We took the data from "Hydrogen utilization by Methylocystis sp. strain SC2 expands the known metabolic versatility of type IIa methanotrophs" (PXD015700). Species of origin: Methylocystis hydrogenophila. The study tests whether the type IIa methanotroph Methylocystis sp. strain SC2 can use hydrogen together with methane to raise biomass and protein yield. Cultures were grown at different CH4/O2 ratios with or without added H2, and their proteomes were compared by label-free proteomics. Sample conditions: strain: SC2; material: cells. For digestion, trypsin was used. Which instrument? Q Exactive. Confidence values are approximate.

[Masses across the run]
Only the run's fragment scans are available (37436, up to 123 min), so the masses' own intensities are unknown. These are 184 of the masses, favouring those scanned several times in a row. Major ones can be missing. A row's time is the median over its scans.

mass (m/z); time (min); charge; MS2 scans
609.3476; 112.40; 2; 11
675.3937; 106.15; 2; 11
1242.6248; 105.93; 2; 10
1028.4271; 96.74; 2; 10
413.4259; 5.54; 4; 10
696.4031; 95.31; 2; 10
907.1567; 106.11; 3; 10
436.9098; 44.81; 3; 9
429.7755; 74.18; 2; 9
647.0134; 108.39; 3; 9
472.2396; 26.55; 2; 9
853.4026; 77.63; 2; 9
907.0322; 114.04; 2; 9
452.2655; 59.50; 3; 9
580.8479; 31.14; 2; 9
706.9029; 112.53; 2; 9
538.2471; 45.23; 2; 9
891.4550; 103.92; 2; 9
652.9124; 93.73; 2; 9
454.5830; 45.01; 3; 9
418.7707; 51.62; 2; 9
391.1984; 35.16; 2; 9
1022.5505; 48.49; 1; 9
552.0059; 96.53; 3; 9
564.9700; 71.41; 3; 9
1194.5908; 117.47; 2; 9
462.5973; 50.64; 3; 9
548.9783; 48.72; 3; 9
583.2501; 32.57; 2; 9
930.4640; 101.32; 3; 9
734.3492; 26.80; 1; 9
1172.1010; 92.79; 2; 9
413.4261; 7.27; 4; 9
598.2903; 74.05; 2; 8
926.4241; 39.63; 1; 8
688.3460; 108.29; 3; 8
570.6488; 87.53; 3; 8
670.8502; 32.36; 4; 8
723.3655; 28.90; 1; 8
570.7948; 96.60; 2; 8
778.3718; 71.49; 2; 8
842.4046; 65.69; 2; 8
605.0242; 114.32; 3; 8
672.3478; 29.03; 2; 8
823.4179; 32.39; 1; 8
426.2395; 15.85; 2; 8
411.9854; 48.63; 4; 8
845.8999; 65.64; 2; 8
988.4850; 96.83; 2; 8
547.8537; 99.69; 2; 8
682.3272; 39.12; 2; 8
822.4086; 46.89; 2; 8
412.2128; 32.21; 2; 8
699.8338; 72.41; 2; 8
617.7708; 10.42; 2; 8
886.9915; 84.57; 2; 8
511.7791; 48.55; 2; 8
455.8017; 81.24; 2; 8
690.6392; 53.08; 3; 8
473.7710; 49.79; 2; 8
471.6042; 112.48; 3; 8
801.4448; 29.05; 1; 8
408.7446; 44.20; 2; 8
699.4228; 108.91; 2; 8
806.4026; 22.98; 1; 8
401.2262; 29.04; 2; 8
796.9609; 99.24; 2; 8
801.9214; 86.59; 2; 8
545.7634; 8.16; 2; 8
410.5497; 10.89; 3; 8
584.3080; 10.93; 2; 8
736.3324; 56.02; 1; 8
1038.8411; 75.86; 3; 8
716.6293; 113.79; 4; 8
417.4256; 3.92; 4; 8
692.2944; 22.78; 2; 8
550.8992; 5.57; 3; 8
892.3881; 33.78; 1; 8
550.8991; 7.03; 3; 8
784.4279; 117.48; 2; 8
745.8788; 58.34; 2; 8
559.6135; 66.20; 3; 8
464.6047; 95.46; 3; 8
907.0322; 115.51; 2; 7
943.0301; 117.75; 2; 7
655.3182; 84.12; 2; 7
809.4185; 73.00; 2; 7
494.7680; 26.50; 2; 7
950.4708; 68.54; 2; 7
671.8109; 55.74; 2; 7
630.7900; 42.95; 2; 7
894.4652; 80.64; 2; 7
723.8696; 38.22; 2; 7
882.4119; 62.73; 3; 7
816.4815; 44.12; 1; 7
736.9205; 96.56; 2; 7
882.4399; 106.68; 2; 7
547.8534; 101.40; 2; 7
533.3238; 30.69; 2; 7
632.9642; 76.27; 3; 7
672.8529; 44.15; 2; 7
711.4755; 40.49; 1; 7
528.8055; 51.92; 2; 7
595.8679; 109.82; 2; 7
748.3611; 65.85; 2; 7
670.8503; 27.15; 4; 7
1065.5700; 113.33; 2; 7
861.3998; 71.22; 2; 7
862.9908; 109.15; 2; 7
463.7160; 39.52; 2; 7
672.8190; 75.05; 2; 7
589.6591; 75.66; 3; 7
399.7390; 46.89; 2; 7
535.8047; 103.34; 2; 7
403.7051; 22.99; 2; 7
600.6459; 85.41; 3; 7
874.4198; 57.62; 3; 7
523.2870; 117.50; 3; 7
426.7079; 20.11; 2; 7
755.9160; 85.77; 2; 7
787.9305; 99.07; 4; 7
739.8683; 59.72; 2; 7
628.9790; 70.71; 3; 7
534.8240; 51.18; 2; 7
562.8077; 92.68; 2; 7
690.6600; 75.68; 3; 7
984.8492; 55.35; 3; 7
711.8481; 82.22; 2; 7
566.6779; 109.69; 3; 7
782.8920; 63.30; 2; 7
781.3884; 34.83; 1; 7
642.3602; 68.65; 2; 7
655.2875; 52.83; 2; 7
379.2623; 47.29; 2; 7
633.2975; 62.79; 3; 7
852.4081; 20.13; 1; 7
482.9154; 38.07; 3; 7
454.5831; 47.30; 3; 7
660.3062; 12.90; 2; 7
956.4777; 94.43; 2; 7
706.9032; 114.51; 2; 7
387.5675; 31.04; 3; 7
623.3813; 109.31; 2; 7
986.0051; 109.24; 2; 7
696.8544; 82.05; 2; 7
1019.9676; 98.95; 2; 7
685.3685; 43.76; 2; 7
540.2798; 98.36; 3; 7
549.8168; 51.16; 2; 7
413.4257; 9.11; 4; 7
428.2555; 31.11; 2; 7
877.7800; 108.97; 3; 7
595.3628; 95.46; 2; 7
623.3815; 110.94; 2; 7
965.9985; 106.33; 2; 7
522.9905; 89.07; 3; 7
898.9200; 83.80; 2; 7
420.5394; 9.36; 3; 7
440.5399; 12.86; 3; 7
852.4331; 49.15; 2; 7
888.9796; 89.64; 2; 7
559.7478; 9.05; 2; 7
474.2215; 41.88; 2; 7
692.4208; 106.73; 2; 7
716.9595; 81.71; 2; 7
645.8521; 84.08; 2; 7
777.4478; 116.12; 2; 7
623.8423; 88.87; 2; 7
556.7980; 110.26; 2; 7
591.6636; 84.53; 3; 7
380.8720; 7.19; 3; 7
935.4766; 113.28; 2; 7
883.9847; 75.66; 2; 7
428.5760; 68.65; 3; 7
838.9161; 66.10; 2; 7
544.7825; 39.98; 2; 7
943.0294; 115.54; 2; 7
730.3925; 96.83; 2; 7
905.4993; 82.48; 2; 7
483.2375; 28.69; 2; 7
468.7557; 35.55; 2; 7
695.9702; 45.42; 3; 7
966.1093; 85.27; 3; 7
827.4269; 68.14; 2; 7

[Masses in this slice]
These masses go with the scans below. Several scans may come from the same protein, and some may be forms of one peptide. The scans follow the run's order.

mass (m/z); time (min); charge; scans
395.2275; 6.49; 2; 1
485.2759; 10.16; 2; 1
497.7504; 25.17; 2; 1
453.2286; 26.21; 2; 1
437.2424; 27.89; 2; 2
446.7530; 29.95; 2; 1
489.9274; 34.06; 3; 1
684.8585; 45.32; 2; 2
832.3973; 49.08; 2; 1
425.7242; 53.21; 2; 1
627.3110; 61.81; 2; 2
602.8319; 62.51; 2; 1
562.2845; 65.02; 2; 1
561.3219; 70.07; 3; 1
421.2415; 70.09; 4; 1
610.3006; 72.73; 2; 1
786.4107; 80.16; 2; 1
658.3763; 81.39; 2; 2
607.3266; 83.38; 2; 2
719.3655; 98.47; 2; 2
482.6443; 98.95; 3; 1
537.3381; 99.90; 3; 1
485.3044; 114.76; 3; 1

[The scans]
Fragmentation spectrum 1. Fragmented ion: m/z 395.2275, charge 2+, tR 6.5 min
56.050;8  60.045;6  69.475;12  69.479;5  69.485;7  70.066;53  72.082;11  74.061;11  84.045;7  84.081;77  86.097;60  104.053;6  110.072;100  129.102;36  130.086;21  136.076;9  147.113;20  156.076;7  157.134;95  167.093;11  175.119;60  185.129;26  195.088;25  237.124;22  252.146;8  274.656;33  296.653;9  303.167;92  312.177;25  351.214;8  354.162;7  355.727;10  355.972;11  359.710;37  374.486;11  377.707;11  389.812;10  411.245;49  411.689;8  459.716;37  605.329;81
First choice: ALGHVHR, almost certain
Protein: Beta sliding clamp (F7D13_08615, A0ABX6EIX3, Methylocystis rosea)
Annotation: [(175.119, "y1"), (312.177, "y2"), (411.245, "y3"), (274.656, "y4++"), (605.329, "y5"), (303.167, "y5++"), (359.710, "y6++"), (185.129, "b2"), (157.134, "a2"), (167.093, "internal GH-CO"), (195.088, "internal GH"), (72.082, "imm V"), (86.097, "imm L/I"), (110.072, "imm H")]

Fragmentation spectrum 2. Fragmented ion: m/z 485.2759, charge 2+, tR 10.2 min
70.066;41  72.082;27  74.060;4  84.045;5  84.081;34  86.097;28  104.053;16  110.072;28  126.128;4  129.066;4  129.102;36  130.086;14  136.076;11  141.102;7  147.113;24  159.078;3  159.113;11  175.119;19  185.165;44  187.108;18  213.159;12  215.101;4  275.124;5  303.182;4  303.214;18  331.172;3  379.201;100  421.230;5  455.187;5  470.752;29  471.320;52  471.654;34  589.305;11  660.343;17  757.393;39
First choice: VIPAGNDKR, more likely than not
Protein: Beta sliding clamp (F7D13_08615, A0ABX6EIX3, Methylocystis rosea), if the peptide is right
Annotation: [(175.119, "y1"), (303.214, "y2"), (589.305, "y5"), (660.343, "y6"), (757.393, "y7"), (379.201, "y7++"), (213.159, "b2"), (185.165, "a2"), (129.066, "internal AG"), (455.187, "internal PAGND"), (70.066, "imm P"), (72.082, "imm V"), (84.081, "imm K-NH3"), (86.097, "imm L/I")]

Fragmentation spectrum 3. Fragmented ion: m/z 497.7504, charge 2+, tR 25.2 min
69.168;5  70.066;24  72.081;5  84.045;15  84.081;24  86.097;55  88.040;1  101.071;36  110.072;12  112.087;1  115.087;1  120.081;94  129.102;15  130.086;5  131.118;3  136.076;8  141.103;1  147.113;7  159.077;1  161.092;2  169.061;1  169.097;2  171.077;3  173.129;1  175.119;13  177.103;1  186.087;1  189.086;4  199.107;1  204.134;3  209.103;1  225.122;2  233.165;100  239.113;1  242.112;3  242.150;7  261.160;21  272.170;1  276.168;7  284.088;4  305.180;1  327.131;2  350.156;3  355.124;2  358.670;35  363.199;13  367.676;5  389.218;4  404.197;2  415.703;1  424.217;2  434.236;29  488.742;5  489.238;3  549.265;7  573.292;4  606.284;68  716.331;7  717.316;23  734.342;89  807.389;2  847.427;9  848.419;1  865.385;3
First choice: FLQGDASTR, almost certain
Protein: tRNA threonylcarbamoyladenosine biosynthesis protein TsaE (tsaE, A0A3G8M1V1, Methylocystis rosea)
Annotation: [(175.119, "y1"), (276.168, "y2"), (363.199, "y3"), (434.236, "y4"), (549.265, "y5"), (606.284, "y6"), (734.342, "y7"), (367.676, "y7++"), (847.427, "y8"), (424.217, "y8++"), (261.160, "b2"), (389.218, "b3"), (716.331, "y7-H2O"), (717.316, "y7-NH3"), (358.670, "y7-H2O++"), (415.703, "y8-NH3++"), (233.165, "a2"), (488.742, "precursor-H2O++"), (489.238, "precursor-NH3++"), (159.077, "internal AS"), (161.092, "internal ST-CO"), (171.077, "internal ST-H2O"), (186.087, "internal QG"), (189.086, "internal ST"), (242.150, "internal LQ"), (84.045, "imm Q-NH3"), (86.097, "imm L/I"), (88.040, "imm D"), (101.071, "imm Q"), (112.087, "imm R-NH3"), (120.081, "imm F")]

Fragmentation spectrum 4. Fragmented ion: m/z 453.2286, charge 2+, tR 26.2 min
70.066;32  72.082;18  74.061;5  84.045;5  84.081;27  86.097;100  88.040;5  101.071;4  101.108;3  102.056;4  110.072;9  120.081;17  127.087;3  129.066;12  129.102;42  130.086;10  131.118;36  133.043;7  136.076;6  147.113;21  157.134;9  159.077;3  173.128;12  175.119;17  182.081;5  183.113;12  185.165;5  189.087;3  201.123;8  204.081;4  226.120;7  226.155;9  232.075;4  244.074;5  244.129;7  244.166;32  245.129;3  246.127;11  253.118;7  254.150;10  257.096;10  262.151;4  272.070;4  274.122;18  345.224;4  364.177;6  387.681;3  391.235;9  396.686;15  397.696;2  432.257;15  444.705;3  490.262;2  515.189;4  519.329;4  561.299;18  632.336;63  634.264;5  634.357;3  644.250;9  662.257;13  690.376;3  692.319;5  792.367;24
First choice: LC(cam)AESGLR, almost certain
Protein: tRNA N6-adenosine threonylcarbamoyltransferase (tsaD, A0ABX6EF73, Methylocystis rosea)
Annotation: [(175.119, "y1"), (345.224, "y3"), (432.257, "y4"), (561.299, "y5"), (632.336, "y6"), (792.367, "y7"), (396.686, "y7++"), (274.122, "b2"), (387.681, "y7-H2O++"), (246.127, "a2"), (84.045, "imm E-H2O"), (86.097, "imm L/I"), (102.056, "imm E"), (133.043, "imm C(cam)")]

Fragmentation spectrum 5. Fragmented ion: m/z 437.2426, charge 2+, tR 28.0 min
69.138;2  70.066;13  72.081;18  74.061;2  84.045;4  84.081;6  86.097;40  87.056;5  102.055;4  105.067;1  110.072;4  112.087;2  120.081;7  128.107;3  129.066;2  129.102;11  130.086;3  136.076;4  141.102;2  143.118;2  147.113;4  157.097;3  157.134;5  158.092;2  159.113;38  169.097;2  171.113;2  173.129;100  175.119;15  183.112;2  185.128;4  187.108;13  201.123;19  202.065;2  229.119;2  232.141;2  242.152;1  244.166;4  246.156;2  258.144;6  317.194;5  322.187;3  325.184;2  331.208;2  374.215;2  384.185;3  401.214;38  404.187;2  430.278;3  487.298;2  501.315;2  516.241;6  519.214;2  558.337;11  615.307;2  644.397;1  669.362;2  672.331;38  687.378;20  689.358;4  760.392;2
First choice: SVEGAIAAR, highly likely
Protein: Bifunctional enoyl-CoA hydratase/phosphate acetyltransferase (F7D13_04665, A0ABX6EF16, Methylocystis rosea)
Annotation: [(175.119, "y1"), (246.156, "y2"), (317.194, "y3"), (430.278, "y4"), (501.315, "y5"), (558.337, "y6"), (687.378, "y7"), (187.108, "b2"), (158.092, "y1-NH3"), (669.362, "y7-H2O"), (169.097, "b2-H2O"), (159.113, "a2"), (242.152, "internal GAI"), (72.081, "imm V"), (84.045, "imm E-H2O"), (86.097, "imm L/I"), (102.055, "imm E"), (112.087, "imm R-NH3")]

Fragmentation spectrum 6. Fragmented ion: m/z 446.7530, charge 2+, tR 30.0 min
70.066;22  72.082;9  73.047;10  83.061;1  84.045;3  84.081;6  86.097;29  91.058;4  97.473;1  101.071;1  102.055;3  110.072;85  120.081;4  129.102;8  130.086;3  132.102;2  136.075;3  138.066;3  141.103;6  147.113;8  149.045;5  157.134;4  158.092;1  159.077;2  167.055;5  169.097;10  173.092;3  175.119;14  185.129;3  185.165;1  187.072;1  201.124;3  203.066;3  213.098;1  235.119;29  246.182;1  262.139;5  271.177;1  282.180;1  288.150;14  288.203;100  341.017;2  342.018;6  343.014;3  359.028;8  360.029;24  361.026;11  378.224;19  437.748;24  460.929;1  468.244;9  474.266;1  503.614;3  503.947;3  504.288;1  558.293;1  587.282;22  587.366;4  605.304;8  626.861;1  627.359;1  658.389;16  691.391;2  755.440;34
First choice: HPALADIR, highly likely
Protein: tRNA threonylcarbamoyladenosine biosynthesis protein TsaE (tsaE, A0A3G8M1V1, Methylocystis rosea)
Annotation: [(175.119, "y1"), (288.203, "y2"), (474.266, "y4"), (658.389, "y6"), (755.440, "y7"), (378.224, "y7++"), (235.119, "b2"), (605.304, "b6"), (158.092, "y1-NH3"), (271.177, "y2-NH3"), (437.748, "precursor-H2O++"), (141.103, "internal PA-CO"), (157.134, "internal AL-CO"), (159.077, "internal AD-CO"), (169.097, "internal PA"), (185.129, "internal AL"), (187.072, "internal AD"), (282.180, "internal PAL"), (468.244, "internal PALAD"), (70.066, "imm P"), (86.097, "imm L/I"), (110.072, "imm H")]

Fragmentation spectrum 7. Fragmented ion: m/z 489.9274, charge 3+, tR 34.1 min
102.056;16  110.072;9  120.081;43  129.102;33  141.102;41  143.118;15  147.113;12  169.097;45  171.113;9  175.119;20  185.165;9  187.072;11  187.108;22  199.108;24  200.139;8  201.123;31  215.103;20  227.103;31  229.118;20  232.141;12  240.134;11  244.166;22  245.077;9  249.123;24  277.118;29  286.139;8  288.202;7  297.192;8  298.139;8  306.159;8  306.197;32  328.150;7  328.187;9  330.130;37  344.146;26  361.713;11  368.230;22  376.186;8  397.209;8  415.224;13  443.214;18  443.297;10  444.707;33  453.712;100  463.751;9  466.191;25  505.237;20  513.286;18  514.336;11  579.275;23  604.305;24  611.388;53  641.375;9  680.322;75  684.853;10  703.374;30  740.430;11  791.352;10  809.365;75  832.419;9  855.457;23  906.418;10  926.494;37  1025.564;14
First choice: VDDIVADEPAAKPK, almost certain
Protein: D-alanyl-D-alanine carboxypeptidase (EHO51_01420, A0A3G8M1F2, Methylocystis rosea)
Annotation: [(147.113, "y1"), (244.166, "y2"), (443.297, "y4"), (514.336, "y5"), (611.388, "y6"), (306.197, "y6++"), (740.430, "y7"), (855.457, "y8"), (926.494, "y9"), (463.751, "y9++"), (1025.564, "y10"), (513.286, "y10++"), (684.853, "y13++"), (215.103, "b2"), (330.130, "b3"), (443.214, "b4"), (129.102, "y1-H2O"), (361.713, "y7-H2O++"), (187.108, "a2"), (240.134, "internal PAA"), (286.139, "internal VAD"), (297.192, "internal AKP"), (298.139, "internal EPA"), (328.187, "internal DIV"), (344.146, "internal DDI"), (368.230, "internal PAAK"), (102.056, "imm E")]

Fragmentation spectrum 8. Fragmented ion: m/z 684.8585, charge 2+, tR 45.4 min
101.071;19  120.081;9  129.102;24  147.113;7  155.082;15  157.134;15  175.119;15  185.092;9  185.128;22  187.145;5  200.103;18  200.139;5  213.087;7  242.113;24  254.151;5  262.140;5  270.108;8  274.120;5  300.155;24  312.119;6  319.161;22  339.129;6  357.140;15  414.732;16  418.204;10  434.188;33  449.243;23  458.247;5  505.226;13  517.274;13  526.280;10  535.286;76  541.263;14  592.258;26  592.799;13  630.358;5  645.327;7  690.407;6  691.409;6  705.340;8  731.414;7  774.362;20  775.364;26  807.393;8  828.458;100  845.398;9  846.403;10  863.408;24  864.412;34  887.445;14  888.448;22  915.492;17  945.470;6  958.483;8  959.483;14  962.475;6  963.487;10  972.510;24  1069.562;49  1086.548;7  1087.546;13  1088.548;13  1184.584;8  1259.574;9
First choice: LADPGSPTLVQDR, almost certain
Protein: Beta sliding clamp (F7D13_08615, A0ABX6EIX3, Methylocystis rosea)
Annotation: [(175.119, "y1"), (418.204, "y3"), (517.274, "y4"), (630.358, "y5"), (828.458, "y7"), (414.732, "y7++"), (915.492, "y8"), (458.247, "y8++"), (972.510, "y9"), (1069.562, "y10"), (535.286, "y10++"), (1184.584, "y11"), (592.799, "y11++"), (185.128, "b2"), (300.155, "b3"), (541.263, "b6"), (449.243, "y8-H2O++"), (526.280, "y10-H2O++"), (157.134, "a2"), (155.082, "internal PG"), (185.092, "internal SP"), (213.087, "internal DP"), (242.113, "internal PGS"), (270.108, "internal DPG"), (357.140, "internal DPGS"), (101.071, "imm Q")]

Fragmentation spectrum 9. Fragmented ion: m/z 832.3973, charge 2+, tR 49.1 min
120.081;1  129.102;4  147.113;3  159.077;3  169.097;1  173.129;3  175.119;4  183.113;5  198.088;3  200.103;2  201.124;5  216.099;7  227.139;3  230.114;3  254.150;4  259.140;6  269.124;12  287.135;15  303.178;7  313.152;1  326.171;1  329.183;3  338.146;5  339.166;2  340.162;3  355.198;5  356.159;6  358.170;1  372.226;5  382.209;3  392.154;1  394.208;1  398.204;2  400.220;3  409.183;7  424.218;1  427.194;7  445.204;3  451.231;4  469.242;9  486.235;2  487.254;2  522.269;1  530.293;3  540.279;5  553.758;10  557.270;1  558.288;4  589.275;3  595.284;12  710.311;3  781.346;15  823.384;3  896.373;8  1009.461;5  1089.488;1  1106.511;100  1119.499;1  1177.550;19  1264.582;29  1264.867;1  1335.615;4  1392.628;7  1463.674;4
First choice: LSAGASAPLDADYEQR, almost certain
Protein: Pirin family protein (F7D13_04000, A0ABX6EEK3, Methylocystis rosea)
Annotation: [(175.119, "y1"), (303.178, "y2"), (595.284, "y4"), (710.311, "y5"), (781.346, "y6"), (896.373, "y7"), (1009.461, "y8"), (1106.511, "y9"), (553.758, "y9++"), (1177.550, "y10"), (589.275, "y10++"), (1264.582, "y11"), (1335.615, "y12"), (1392.628, "y13"), (1463.674, "y14"), (201.124, "b2"), (329.183, "b4"), (400.220, "b5"), (487.254, "b6"), (558.288, "b7"), (1089.488, "y9-NH3"), (183.113, "b2-H2O"), (254.150, "b3-H2O"), (382.209, "b5-H2O"), (469.242, "b6-H2O"), (540.279, "b7-H2O"), (173.129, "a2"), (372.226, "a5"), (530.293, "a7"), (159.077, "internal SA"), (169.097, "internal AP"), (198.088, "internal SAG-H2O"), (200.103, "internal AGA"), (216.099, "internal SAG"), (230.114, "internal ASA"), (287.135, "internal SAGA"), (326.171, "internal PLD")]

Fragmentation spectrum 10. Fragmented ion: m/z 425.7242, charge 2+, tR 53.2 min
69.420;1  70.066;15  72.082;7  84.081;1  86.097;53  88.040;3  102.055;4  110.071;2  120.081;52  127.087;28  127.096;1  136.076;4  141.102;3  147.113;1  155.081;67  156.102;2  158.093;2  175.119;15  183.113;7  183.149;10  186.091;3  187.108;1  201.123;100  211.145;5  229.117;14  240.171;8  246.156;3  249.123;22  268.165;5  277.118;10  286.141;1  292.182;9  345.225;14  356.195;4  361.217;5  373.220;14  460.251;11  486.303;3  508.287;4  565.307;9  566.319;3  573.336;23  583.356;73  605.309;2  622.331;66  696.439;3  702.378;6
First choice: DLGGFSVR, almost certain
Protein: Pirin family protein (F7D13_04000, A0ABX6EEK3, Methylocystis rosea)
Annotation: [(175.119, "y1"), (361.217, "y3"), (508.287, "y4"), (565.307, "y5"), (622.331, "y6"), (229.117, "b2"), (286.141, "b3"), (158.093, "y1-NH3"), (605.309, "y6-NH3"), (88.040, "a1"), (201.123, "a2"), (187.108, "internal SV"), (72.082, "imm V"), (86.097, "imm L/I"), (120.081, "imm F")]
Looks chimeric with: GPIPLPTR [z=2] - b2 155.081, b3 268.165, y3 373.220, y4 486.303, y5 583.356, y6 696.439

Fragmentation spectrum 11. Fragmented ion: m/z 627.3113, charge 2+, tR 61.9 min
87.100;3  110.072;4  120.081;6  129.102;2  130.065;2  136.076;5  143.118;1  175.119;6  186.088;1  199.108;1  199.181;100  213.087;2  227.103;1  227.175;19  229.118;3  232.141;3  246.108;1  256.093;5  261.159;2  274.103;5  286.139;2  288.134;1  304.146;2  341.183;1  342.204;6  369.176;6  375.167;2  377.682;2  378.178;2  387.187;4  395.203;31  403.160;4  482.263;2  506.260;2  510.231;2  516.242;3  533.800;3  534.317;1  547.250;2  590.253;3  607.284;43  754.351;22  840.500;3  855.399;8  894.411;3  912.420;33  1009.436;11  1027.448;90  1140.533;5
First choice: LIDGTFPDYGR, almost certain
Protein: Beta sliding clamp (F7D13_08615, A0ABX6EIX3, Methylocystis rosea)
Annotation: [(175.119, "y1"), (232.141, "y2"), (395.203, "y3"), (510.231, "y4"), (607.284, "y5"), (304.146, "y5++"), (754.351, "y6"), (377.682, "y6++"), (855.399, "y7"), (912.420, "y8"), (1027.448, "y9"), (1140.533, "y10"), (227.175, "b2"), (342.204, "b3"), (378.178, "y3-NH3"), (590.253, "y5-NH3"), (894.411, "y8-H2O"), (1009.436, "y9-H2O"), (482.263, "b5-H2O"), (199.181, "a2"), (213.087, "internal PD"), (229.118, "internal ID"), (256.093, "internal DGT-H2O"), (274.103, "internal DGT"), (286.139, "internal IDG"), (387.187, "internal IDGT"), (120.081, "imm F"), (136.076, "imm Y")]

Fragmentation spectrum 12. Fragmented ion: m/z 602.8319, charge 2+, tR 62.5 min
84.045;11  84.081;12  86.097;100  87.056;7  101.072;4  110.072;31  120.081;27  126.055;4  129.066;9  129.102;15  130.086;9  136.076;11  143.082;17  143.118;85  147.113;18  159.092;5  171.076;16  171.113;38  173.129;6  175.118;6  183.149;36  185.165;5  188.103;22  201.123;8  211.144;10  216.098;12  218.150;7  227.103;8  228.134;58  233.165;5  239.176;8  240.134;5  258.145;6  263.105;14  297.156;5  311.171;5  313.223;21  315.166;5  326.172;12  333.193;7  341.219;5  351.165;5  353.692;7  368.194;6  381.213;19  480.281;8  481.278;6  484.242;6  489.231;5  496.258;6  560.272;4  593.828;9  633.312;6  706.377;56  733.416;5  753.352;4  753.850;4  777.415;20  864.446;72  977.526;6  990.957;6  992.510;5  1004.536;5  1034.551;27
First choice: GLGLSAPEVYAK, almost certain
Protein: a variant or close relative of tRNA threonylcarbamoyladenosine biosynthesis protein TsaE (tsaE, A0A3G8M1V1, Methylocystis rosea)
Annotation: [(147.113, "y1"), (218.150, "y2"), (381.213, "y3"), (480.281, "y4"), (706.377, "y6"), (353.692, "y6++"), (777.415, "y7"), (864.446, "y8"), (977.526, "y9"), (1034.551, "y10"), (171.113, "b2"), (228.134, "b3"), (341.219, "b4"), (129.102, "y1-H2O"), (130.086, "y1-NH3"), (201.123, "y2-NH3"), (481.278, "b6-H2O"), (143.118, "a2"), (313.223, "a4"), (593.828, "precursor-H2O++"), (227.103, "internal PE"), (240.134, "internal GLS-H2O"), (258.145, "internal GLS"), (326.172, "internal PEV"), (489.231, "internal PEVY"), (560.272, "internal PEVYA"), (84.045, "imm E-H2O"), (84.081, "imm K-NH3"), (86.097, "imm L/I"), (136.076, "imm Y")]

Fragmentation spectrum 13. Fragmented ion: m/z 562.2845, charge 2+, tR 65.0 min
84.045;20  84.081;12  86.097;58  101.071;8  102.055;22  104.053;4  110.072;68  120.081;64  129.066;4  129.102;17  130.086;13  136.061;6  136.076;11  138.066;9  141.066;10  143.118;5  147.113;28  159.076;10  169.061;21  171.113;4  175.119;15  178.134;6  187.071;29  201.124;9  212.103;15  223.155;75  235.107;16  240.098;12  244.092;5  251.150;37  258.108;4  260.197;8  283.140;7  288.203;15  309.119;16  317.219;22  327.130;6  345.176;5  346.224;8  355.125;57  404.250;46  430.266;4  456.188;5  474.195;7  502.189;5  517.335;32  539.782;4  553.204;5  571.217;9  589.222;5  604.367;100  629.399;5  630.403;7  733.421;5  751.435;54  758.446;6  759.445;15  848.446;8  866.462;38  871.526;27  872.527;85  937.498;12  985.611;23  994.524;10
First choice: EGADFSLSGLK, almost certain
Protein: tRNA N6-adenosine threonylcarbamoyltransferase (tsaD, A0ABX6EF73, Methylocystis rosea)
Annotation: [(147.113, "y1"), (260.197, "y2"), (317.219, "y3"), (404.250, "y4"), (517.335, "y5"), (604.367, "y6"), (751.435, "y7"), (866.462, "y8"), (937.498, "y9"), (994.524, "y10"), (187.071, "b2"), (258.108, "b3"), (129.102, "y1-H2O"), (130.086, "y1-NH3"), (733.421, "y7-H2O"), (848.446, "y8-H2O"), (169.061, "b2-H2O"), (240.098, "b3-H2O"), (355.125, "b4-H2O"), (502.189, "b5-H2O"), (589.222, "b6-H2O"), (102.055, "a1"), (159.076, "a2"), (101.071, "internal GA-CO"), (129.066, "internal GA"), (143.118, "internal GL-CO"), (171.113, "internal GL"), (201.124, "internal SL"), (235.107, "internal FS"), (244.092, "internal GAD"), (345.176, "internal SLSG"), (84.045, "imm E-H2O"), (84.081, "imm K-NH3"), (86.097, "imm L/I"), (120.081, "imm F")]

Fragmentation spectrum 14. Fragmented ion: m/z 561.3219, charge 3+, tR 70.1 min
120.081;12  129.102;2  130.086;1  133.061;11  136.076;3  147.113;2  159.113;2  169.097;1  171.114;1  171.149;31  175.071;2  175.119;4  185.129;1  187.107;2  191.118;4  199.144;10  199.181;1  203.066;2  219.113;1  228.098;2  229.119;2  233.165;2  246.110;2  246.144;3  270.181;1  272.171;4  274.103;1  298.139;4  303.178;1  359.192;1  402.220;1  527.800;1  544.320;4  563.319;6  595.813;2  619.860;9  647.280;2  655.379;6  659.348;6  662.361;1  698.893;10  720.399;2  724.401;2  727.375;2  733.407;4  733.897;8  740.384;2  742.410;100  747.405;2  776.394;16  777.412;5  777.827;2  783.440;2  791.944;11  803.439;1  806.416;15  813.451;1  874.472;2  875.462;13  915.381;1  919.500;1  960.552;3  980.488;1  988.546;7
First choice: VVSSALAQIFTHRPR, almost certain
Protein: Bifunctional enoyl-CoA hydratase/phosphate acetyltransferase (F7D13_04665, A0ABX6EF16, Methylocystis rosea)
Annotation: [(175.119, "y1"), (272.171, "y2"), (813.451, "y6"), (527.800, "y8++"), (563.319, "y9++"), (619.860, "y10++"), (655.379, "y11++"), (698.893, "y12++"), (742.410, "y13++"), (791.944, "y14++"), (199.144, "b2"), (733.407, "y13-H2O++"), (733.897, "y13-NH3++"), (171.149, "a2"), (159.113, "internal VS-CO"), (169.097, "internal VS-H2O"), (175.071, "internal SS"), (185.129, "internal AL"), (187.107, "internal VS"), (228.098, "internal SSA-H2O"), (246.110, "internal SSA"), (359.192, "internal SSAL"), (120.081, "imm F")]
Looks chimeric with: DSLFDQLQR [z=2] - b2 203.066, y2 303.178, y4 544.320, y5 659.348, y6 806.416, y7 919.500

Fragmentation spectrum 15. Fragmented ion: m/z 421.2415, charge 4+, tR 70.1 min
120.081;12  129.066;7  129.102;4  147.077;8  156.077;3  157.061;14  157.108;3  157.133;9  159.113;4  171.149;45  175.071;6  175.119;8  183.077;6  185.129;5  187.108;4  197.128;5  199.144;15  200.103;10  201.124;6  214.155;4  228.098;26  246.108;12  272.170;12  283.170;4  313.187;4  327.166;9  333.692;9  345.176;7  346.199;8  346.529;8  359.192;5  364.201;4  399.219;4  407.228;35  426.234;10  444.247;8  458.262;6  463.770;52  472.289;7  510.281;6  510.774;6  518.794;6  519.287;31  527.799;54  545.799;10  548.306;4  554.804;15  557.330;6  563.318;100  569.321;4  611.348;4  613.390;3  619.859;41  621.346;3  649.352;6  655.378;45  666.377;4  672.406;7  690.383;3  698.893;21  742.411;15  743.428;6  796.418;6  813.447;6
Same neutral mass as scan 14, in a different charge state and at about the same time. Shared peaks include that scan's y2, y6, y8++, y9++, y10++, y11++, y12++ and y13++.
First choice: VVSSALAQIFTHRPR, almost certain
Protein: Bifunctional enoyl-CoA hydratase/phosphate acetyltransferase (F7D13_04665, A0ABX6EF16, Methylocystis rosea)
Annotation: [(175.119, "y1"), (272.170, "y2"), (283.170, "y4++"), (666.377, "y5"), (333.692, "y5++"), (813.447, "y6"), (407.228, "y6++"), (463.770, "y7++"), (527.799, "y8++"), (563.318, "y9++"), (619.859, "y10++"), (655.378, "y11++"), (698.893, "y12++"), (742.411, "y13++"), (199.144, "b2"), (444.247, "b5"), (557.330, "b6"), (157.108, "y1-H2O"), (548.306, "y4-NH3"), (649.352, "y5-NH3"), (796.418, "y6-NH3"), (518.794, "y8-H2O++"), (519.287, "y8-NH3++"), (554.804, "y9-NH3++"), (611.348, "y10-NH3++"), (690.383, "y12-NH3++"), (426.234, "b5-H2O"), (171.149, "a2"), (147.077, "internal SS-CO"), (157.061, "internal SS-H2O"), (157.133, "internal AL-CO"), (159.113, "internal VS-CO"), (175.071, "internal SS"), (185.129, "internal AL"), (187.108, "internal VS"), (200.103, "internal AQ"), (228.098, "internal SSA-H2O"), (246.108, "internal SSA"), (313.187, "internal LAQ"), (345.176, "internal VSSA"), (359.192, "internal SSAL"), (120.081, "imm F")]

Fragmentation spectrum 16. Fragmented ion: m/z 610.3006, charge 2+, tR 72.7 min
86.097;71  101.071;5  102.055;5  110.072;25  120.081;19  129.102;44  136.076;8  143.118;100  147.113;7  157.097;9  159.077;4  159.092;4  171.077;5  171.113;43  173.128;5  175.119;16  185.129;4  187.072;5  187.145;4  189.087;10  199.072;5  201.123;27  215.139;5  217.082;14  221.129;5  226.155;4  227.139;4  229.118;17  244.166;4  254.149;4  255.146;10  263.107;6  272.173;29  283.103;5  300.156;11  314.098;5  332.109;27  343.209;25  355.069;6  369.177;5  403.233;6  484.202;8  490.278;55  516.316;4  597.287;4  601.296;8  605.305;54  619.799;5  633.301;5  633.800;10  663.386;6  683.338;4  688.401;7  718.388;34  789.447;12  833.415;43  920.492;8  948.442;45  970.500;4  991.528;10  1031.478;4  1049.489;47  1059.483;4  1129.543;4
First choice: GLTDDLDFAPR, almost certain
Protein: tRNA N6-adenosine threonylcarbamoyltransferase (tsaD, A0ABX6EF73, Methylocystis rosea)
Annotation: [(175.119, "y1"), (272.173, "y2"), (343.209, "y3"), (490.278, "y4"), (605.305, "y5"), (718.388, "y6"), (833.415, "y7"), (1049.489, "y9"), (171.113, "b2"), (255.146, "y2-NH3"), (1031.478, "y9-H2O"), (254.149, "b3-H2O"), (369.177, "b4-H2O"), (484.202, "b5-H2O"), (597.287, "b6-H2O"), (143.118, "a2"), (244.166, "a3"), (601.296, "precursor-H2O++"), (187.145, "internal LT-CO"), (189.087, "internal TD-CO"), (199.072, "internal TD-H2O"), (201.123, "internal DL-CO"), (215.139, "internal LT"), (217.082, "internal TD"), (229.118, "internal DL"), (314.098, "internal TDD-H2O"), (332.109, "internal TDD"), (86.097, "imm L/I"), (120.081, "imm F")]

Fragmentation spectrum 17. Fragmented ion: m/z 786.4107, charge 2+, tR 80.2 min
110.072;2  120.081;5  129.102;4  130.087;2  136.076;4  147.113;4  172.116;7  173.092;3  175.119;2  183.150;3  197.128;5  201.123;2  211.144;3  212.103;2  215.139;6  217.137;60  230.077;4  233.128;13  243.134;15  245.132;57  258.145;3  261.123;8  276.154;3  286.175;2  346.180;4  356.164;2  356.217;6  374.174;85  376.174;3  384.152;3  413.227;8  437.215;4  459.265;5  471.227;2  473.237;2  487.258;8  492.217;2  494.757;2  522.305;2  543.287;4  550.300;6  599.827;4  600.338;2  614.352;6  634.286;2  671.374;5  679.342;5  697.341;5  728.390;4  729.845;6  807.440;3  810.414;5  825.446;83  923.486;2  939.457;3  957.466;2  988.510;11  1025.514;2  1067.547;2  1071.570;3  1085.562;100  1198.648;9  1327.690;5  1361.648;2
First choice: MLELPYPGGPQIEK, almost certain
Protein: tRNA N6-adenosine threonylcarbamoyltransferase (tsaD, A0ABX6EF73, Methylocystis rosea)
Annotation: [(147.113, "y1"), (276.154, "y2"), (614.352, "y5"), (671.374, "y6"), (728.390, "y7"), (825.446, "y8"), (413.227, "y8++"), (988.510, "y9"), (494.757, "y9++"), (1085.562, "y10"), (543.287, "y10++"), (1198.648, "y11"), (599.827, "y11++"), (1327.690, "y12"), (245.132, "b2"), (374.174, "b3"), (487.258, "b4"), (129.102, "y1-H2O"), (130.087, "y1-NH3"), (258.145, "y2-H2O"), (807.440, "y8-H2O"), (1067.547, "y10-H2O"), (356.164, "b3-H2O"), (217.137, "a2"), (346.180, "a3"), (459.265, "a4"), (183.150, "internal LP-CO"), (211.144, "internal LP"), (212.103, "internal PGG"), (215.139, "internal LE-CO"), (233.128, "internal PY-CO"), (243.134, "internal LE"), (261.123, "internal PY"), (356.217, "internal LEL"), (437.215, "internal PGGPQ"), (550.300, "internal PGGPQI"), (136.076, "imm Y")]

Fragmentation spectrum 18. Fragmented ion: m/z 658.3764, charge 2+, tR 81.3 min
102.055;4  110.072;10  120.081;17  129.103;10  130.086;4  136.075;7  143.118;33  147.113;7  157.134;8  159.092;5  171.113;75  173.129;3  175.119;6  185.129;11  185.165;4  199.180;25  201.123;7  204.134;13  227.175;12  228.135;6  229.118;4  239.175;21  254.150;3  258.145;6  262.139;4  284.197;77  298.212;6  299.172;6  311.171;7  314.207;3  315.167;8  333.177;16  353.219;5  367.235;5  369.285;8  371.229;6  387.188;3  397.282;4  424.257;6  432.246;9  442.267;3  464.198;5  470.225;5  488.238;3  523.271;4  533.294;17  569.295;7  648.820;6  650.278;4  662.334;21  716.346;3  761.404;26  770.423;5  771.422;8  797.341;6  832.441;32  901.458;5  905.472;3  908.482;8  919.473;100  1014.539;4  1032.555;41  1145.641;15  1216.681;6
First choice: VALLSAVETVEGK, almost certain
Protein: Bifunctional enoyl-CoA hydratase/phosphate acetyltransferase (F7D13_04665, A0ABX6EF16, Methylocystis rosea)
Annotation: [(147.113, "y1"), (204.134, "y2"), (333.177, "y3"), (432.246, "y4"), (533.294, "y5"), (662.334, "y6"), (761.404, "y7"), (832.441, "y8"), (919.473, "y9"), (1032.555, "y10"), (1145.641, "y11"), (1216.681, "y12"), (171.113, "b2"), (284.197, "b3"), (397.282, "b4"), (129.103, "y1-H2O"), (130.086, "y1-NH3"), (315.167, "y3-H2O"), (901.458, "y9-H2O"), (1014.539, "y10-H2O"), (143.118, "a2"), (369.285, "a4"), (157.134, "internal AL-CO"), (173.129, "internal LS-CO"), (185.129, "internal AL"), (199.180, "internal LL-CO"), (201.123, "internal LS"), (227.175, "internal LL"), (229.118, "internal VE"), (258.145, "internal SAV"), (298.212, "internal ALL"), (314.207, "internal LLS"), (371.229, "internal LSAV"), (387.188, "internal SAVE"), (102.055, "imm E")]

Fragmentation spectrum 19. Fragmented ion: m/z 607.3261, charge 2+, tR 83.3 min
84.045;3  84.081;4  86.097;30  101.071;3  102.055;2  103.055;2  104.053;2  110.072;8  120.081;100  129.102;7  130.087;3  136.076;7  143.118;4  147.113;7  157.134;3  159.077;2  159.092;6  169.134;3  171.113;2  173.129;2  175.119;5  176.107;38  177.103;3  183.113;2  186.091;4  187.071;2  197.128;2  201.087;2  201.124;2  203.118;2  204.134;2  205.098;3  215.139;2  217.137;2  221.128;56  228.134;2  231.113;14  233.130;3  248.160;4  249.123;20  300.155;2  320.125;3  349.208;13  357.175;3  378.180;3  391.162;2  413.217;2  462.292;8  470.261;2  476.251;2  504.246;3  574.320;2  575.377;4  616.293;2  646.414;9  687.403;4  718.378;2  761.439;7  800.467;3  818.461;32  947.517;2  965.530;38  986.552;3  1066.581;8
First choice: FTFGDALLTTK, almost certain
Protein: Beta sliding clamp (F7D13_08615, A0ABX6EIX3, Methylocystis rosea)
Annotation: [(147.113, "y1"), (248.160, "y2"), (349.208, "y3"), (462.292, "y4"), (575.377, "y5"), (646.414, "y6"), (761.439, "y7"), (818.461, "y8"), (965.530, "y9"), (1066.581, "y10"), (249.123, "b2"), (129.102, "y1-H2O"), (130.087, "y1-NH3"), (947.517, "y9-H2O"), (231.113, "b2-H2O"), (378.180, "b3-H2O"), (221.128, "a2"), (159.077, "internal DA-CO"), (177.103, "internal FG-CO"), (187.071, "internal DA"), (197.128, "internal LT-H2O"), (205.098, "internal FG"), (215.139, "internal LT"), (300.155, "internal DAL"), (320.125, "internal FGD"), (357.175, "internal GDAL"), (391.162, "internal FGDA"), (84.081, "imm K-NH3"), (86.097, "imm L/I"), (120.081, "imm F")]

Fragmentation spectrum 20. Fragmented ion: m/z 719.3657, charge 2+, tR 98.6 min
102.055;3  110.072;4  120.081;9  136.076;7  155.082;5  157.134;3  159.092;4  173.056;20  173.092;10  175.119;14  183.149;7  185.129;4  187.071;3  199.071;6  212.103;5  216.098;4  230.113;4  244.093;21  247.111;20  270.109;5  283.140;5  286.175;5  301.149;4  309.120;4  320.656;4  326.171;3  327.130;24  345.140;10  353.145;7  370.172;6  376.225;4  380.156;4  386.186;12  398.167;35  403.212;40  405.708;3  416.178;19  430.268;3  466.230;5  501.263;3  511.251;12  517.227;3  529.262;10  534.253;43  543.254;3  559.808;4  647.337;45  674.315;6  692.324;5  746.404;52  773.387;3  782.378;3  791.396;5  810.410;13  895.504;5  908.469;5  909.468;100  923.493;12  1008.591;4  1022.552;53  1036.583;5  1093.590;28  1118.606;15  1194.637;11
First choice: DGATALYVLMPMR, almost certain
Protein: Beta sliding clamp (F7D13_08615, A0ABX6EIX3, Methylocystis rosea)
Annotation: [(175.119, "y1"), (403.212, "y3"), (534.253, "y4"), (647.337, "y5"), (746.404, "y6"), (909.468, "y7"), (1022.552, "y8"), (1093.590, "y9"), (1194.637, "y10"), (173.056, "b2"), (244.093, "b3"), (345.140, "b4"), (416.178, "b5"), (529.262, "b6"), (692.324, "b7"), (791.396, "b8"), (386.186, "y3-NH3"), (517.227, "y4-NH3"), (327.130, "b4-H2O"), (398.167, "b5-H2O"), (511.251, "b6-H2O"), (674.315, "b7-H2O"), (773.387, "b8-H2O"), (216.098, "a3"), (501.263, "a6"), (155.082, "internal AT-H2O"), (157.134, "internal AL-CO"), (173.092, "internal AT"), (185.129, "internal AL"), (212.103, "internal GAT-H2O"), (230.113, "internal GAT"), (286.175, "internal TAL"), (301.149, "internal GATA"), (376.225, "internal LYV"), (136.076, "imm Y")]

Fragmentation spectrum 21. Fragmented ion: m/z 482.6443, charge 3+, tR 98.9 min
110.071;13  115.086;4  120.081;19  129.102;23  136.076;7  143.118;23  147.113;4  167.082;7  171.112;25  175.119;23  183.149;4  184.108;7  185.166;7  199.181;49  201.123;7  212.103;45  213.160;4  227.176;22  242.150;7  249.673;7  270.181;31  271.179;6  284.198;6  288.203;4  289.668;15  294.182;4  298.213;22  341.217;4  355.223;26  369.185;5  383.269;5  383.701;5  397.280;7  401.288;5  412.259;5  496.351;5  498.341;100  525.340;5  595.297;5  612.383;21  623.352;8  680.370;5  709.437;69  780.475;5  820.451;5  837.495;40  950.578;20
First choice: LIAVVLGAPNPILR, almost certain
Protein: D-alanyl-D-alanine carboxypeptidase (EHO51_01420, A0A3G8M1F2, Methylocystis rosea)
Annotation: [(175.119, "y1"), (288.203, "y2"), (401.288, "y3"), (498.341, "y4"), (249.673, "y4++"), (612.383, "y5"), (709.437, "y6"), (355.223, "y6++"), (780.475, "y7"), (837.495, "y8"), (950.578, "y9"), (227.176, "b2"), (298.213, "b3"), (397.280, "b4"), (496.351, "b5"), (271.179, "y2-NH3"), (199.181, "a2"), (143.118, "internal AV-CO"), (171.112, "internal AV"), (184.108, "internal PN-CO"), (185.166, "internal VL-CO"), (212.103, "internal PN"), (213.160, "internal VL"), (242.150, "internal LGA"), (270.181, "internal AVV"), (284.198, "internal IAV"), (341.217, "internal VLGA")]

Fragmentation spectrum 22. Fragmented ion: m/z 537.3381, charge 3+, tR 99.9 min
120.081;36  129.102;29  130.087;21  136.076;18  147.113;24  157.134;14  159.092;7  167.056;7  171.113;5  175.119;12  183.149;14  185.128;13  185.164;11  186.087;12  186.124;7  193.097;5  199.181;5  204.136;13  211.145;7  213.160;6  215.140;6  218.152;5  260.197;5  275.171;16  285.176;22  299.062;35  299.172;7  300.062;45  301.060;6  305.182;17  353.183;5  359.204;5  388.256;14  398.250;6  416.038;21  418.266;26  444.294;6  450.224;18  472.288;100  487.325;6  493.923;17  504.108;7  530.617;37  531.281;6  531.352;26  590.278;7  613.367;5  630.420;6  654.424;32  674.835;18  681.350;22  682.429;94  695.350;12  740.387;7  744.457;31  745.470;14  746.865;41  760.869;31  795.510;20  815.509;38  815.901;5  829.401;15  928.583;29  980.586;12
First choice: RTTIPILANVLLSAK, almost certain
Protein: Beta sliding clamp (F7D13_08615, A0ABX6EIX3, Methylocystis rosea)
Annotation: [(147.113, "y1"), (218.152, "y2"), (305.182, "y3"), (418.266, "y4"), (531.352, "y5"), (630.420, "y6"), (744.457, "y7"), (815.509, "y8"), (928.583, "y9"), (359.204, "b3"), (472.288, "b4"), (285.176, "b5++"), (682.429, "b6"), (795.510, "b7"), (980.586, "b9"), (129.102, "y1-H2O"), (130.087, "y1-NH3"), (444.294, "a4"), (157.134, "internal LA-CO"), (183.149, "internal IP-CO"), (185.128, "internal LA"), (185.164, "internal VL-CO"), (186.087, "internal AN"), (211.145, "internal IP"), (213.160, "internal VL"), (215.140, "internal TI"), (299.172, "internal LAN")]

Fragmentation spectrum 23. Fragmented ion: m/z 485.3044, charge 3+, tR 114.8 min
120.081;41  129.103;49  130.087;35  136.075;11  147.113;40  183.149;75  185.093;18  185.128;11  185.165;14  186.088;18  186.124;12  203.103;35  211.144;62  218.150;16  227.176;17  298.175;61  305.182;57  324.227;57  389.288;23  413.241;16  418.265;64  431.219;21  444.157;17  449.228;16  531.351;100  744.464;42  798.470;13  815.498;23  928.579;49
Compared with scan 22, the neutral mass is about 156.10 Da lighter. Shared peaks include that scan's y1, y2, y3, y4, y5, y7, y8 and y9. Moved by the same mass: scan 22's b3 to 203.103 (b2 here).
First choice: TTIPILANVLLSAK, almost certain
Protein: Beta sliding clamp (F7D13_08615, A0ABX6EIX3, Methylocystis rosea)
Annotation: [(147.113, "y1"), (218.150, "y2"), (305.182, "y3"), (418.265, "y4"), (531.351, "y5"), (744.464, "y7"), (815.498, "y8"), (928.579, "y9"), (203.103, "b2"), (413.241, "b4"), (129.103, "y1-H2O"), (130.087, "y1-NH3"), (798.470, "y8-NH3"), (185.093, "b2-H2O"), (298.175, "b3-H2O"), (183.149, "internal IP-CO"), (185.128, "internal LA"), (186.088, "internal AN"), (211.144, "internal IP"), (227.176, "internal IL"), (324.227, "internal IPI")]

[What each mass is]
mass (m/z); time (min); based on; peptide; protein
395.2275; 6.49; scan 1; ALGHVHR; Beta sliding clamp (A0ABX6EIX3)
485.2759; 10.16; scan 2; VIPAGNDKR (uncertain); Beta sliding clamp (A0ABX6EIX3), if the peptide is right
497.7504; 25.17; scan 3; FLQGDASTR; tsaE
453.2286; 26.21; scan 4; LC(cam)AESGLR; tsaD
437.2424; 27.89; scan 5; SVEGAIAAR; Bifunctional enoyl-CoA hydratase/phosphate acetyltransferase (A0ABX6EF16)
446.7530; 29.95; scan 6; HPALADIR; tsaE
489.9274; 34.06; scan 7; VDDIVADEPAAKPK; D-alanyl-D-alanine carboxypeptidase (A0A3G8M1F2)
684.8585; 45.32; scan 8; LADPGSPTLVQDR; Beta sliding clamp (A0ABX6EIX3)
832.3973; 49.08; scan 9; LSAGASAPLDADYEQR; Pirin family protein (A0ABX6EEK3)
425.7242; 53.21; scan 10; DLGGFSVR; Pirin family protein (A0ABX6EEK3)
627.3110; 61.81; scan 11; LIDGTFPDYGR; Beta sliding clamp (A0ABX6EIX3)
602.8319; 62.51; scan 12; GLGLSAPEVYAK; a variant or close relative of tsaE
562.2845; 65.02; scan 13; EGADFSLSGLK; tsaD
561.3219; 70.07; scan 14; VVSSALAQIFTHRPR; Bifunctional enoyl-CoA hydratase/phosphate acetyltransferase (A0ABX6EF16)
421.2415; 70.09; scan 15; VVSSALAQIFTHRPR; Bifunctional enoyl-CoA hydratase/phosphate acetyltransferase (A0ABX6EF16)
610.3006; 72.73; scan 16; GLTDDLDFAPR; tsaD
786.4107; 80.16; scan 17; MLELPYPGGPQIEK; tsaD
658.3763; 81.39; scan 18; VALLSAVETVEGK; Bifunctional enoyl-CoA hydratase/phosphate acetyltransferase (A0ABX6EF16)
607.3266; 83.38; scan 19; FTFGDALLTTK; Beta sliding clamp (A0ABX6EIX3)
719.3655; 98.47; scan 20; DGATALYVLMPMR; Beta sliding clamp (A0ABX6EIX3)
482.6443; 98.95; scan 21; LIAVVLGAPNPILR; D-alanyl-D-alanine carboxypeptidase (A0A3G8M1F2)
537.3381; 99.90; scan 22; RTTIPILANVLLSAK; Beta sliding clamp (A0ABX6EIX3)
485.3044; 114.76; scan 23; TTIPILANVLLSAK; Beta sliding clamp (A0ABX6EIX3)

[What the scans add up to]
- Scans 1, 8, 11, 19, 20, 22 and 23: 7 peptides of Beta sliding clamp (F7D13_08615, A0ABX6EIX3, Methylocystis rosea). These scans cover residues 13-19, 24-38, 231-252 and 346-371 of its 372 residues. Scan 2 may belong here too.
- Scans 3, 6 and 12: 3 peptides of tRNA threonylcarbamoyladenosine biosynthesis protein TsaE (tsaE, A0A3G8M1V1, Methylocystis rosea) or of its close relatives.
- Scans 4, 13, 16 and 17: 4 peptides of tRNA N6-adenosine threonylcarbamoyltransferase (tsaD, A0ABX6EF73, Methylocystis rosea). These scans cover residues 176-189, 209-219, 293-300 and 327-337 of its 354 residues.
- Scans 5, 14, 15 and 18: 3 peptides of Bifunctional enoyl-CoA hydratase/phosphate acetyltransferase (F7D13_04665, A0ABX6EF16, Methylocystis rosea). These scans cover residues 55-63, 199-211 and 313-327 of its 330 residues.
- Scans 7 and 21: 2 peptides of D-alanyl-D-alanine carboxypeptidase (EHO51_01420, A0A3G8M1F2, Methylocystis rosea). These scans cover residues 238-251 and 428-441 of its 471 residues.
- Scans 9 and 10: 2 peptides of Pirin family protein (F7D13_04000, A0ABX6EEK3, Methylocystis rosea). These scans cover residues 31-38 and 198-213 of its 306 residues.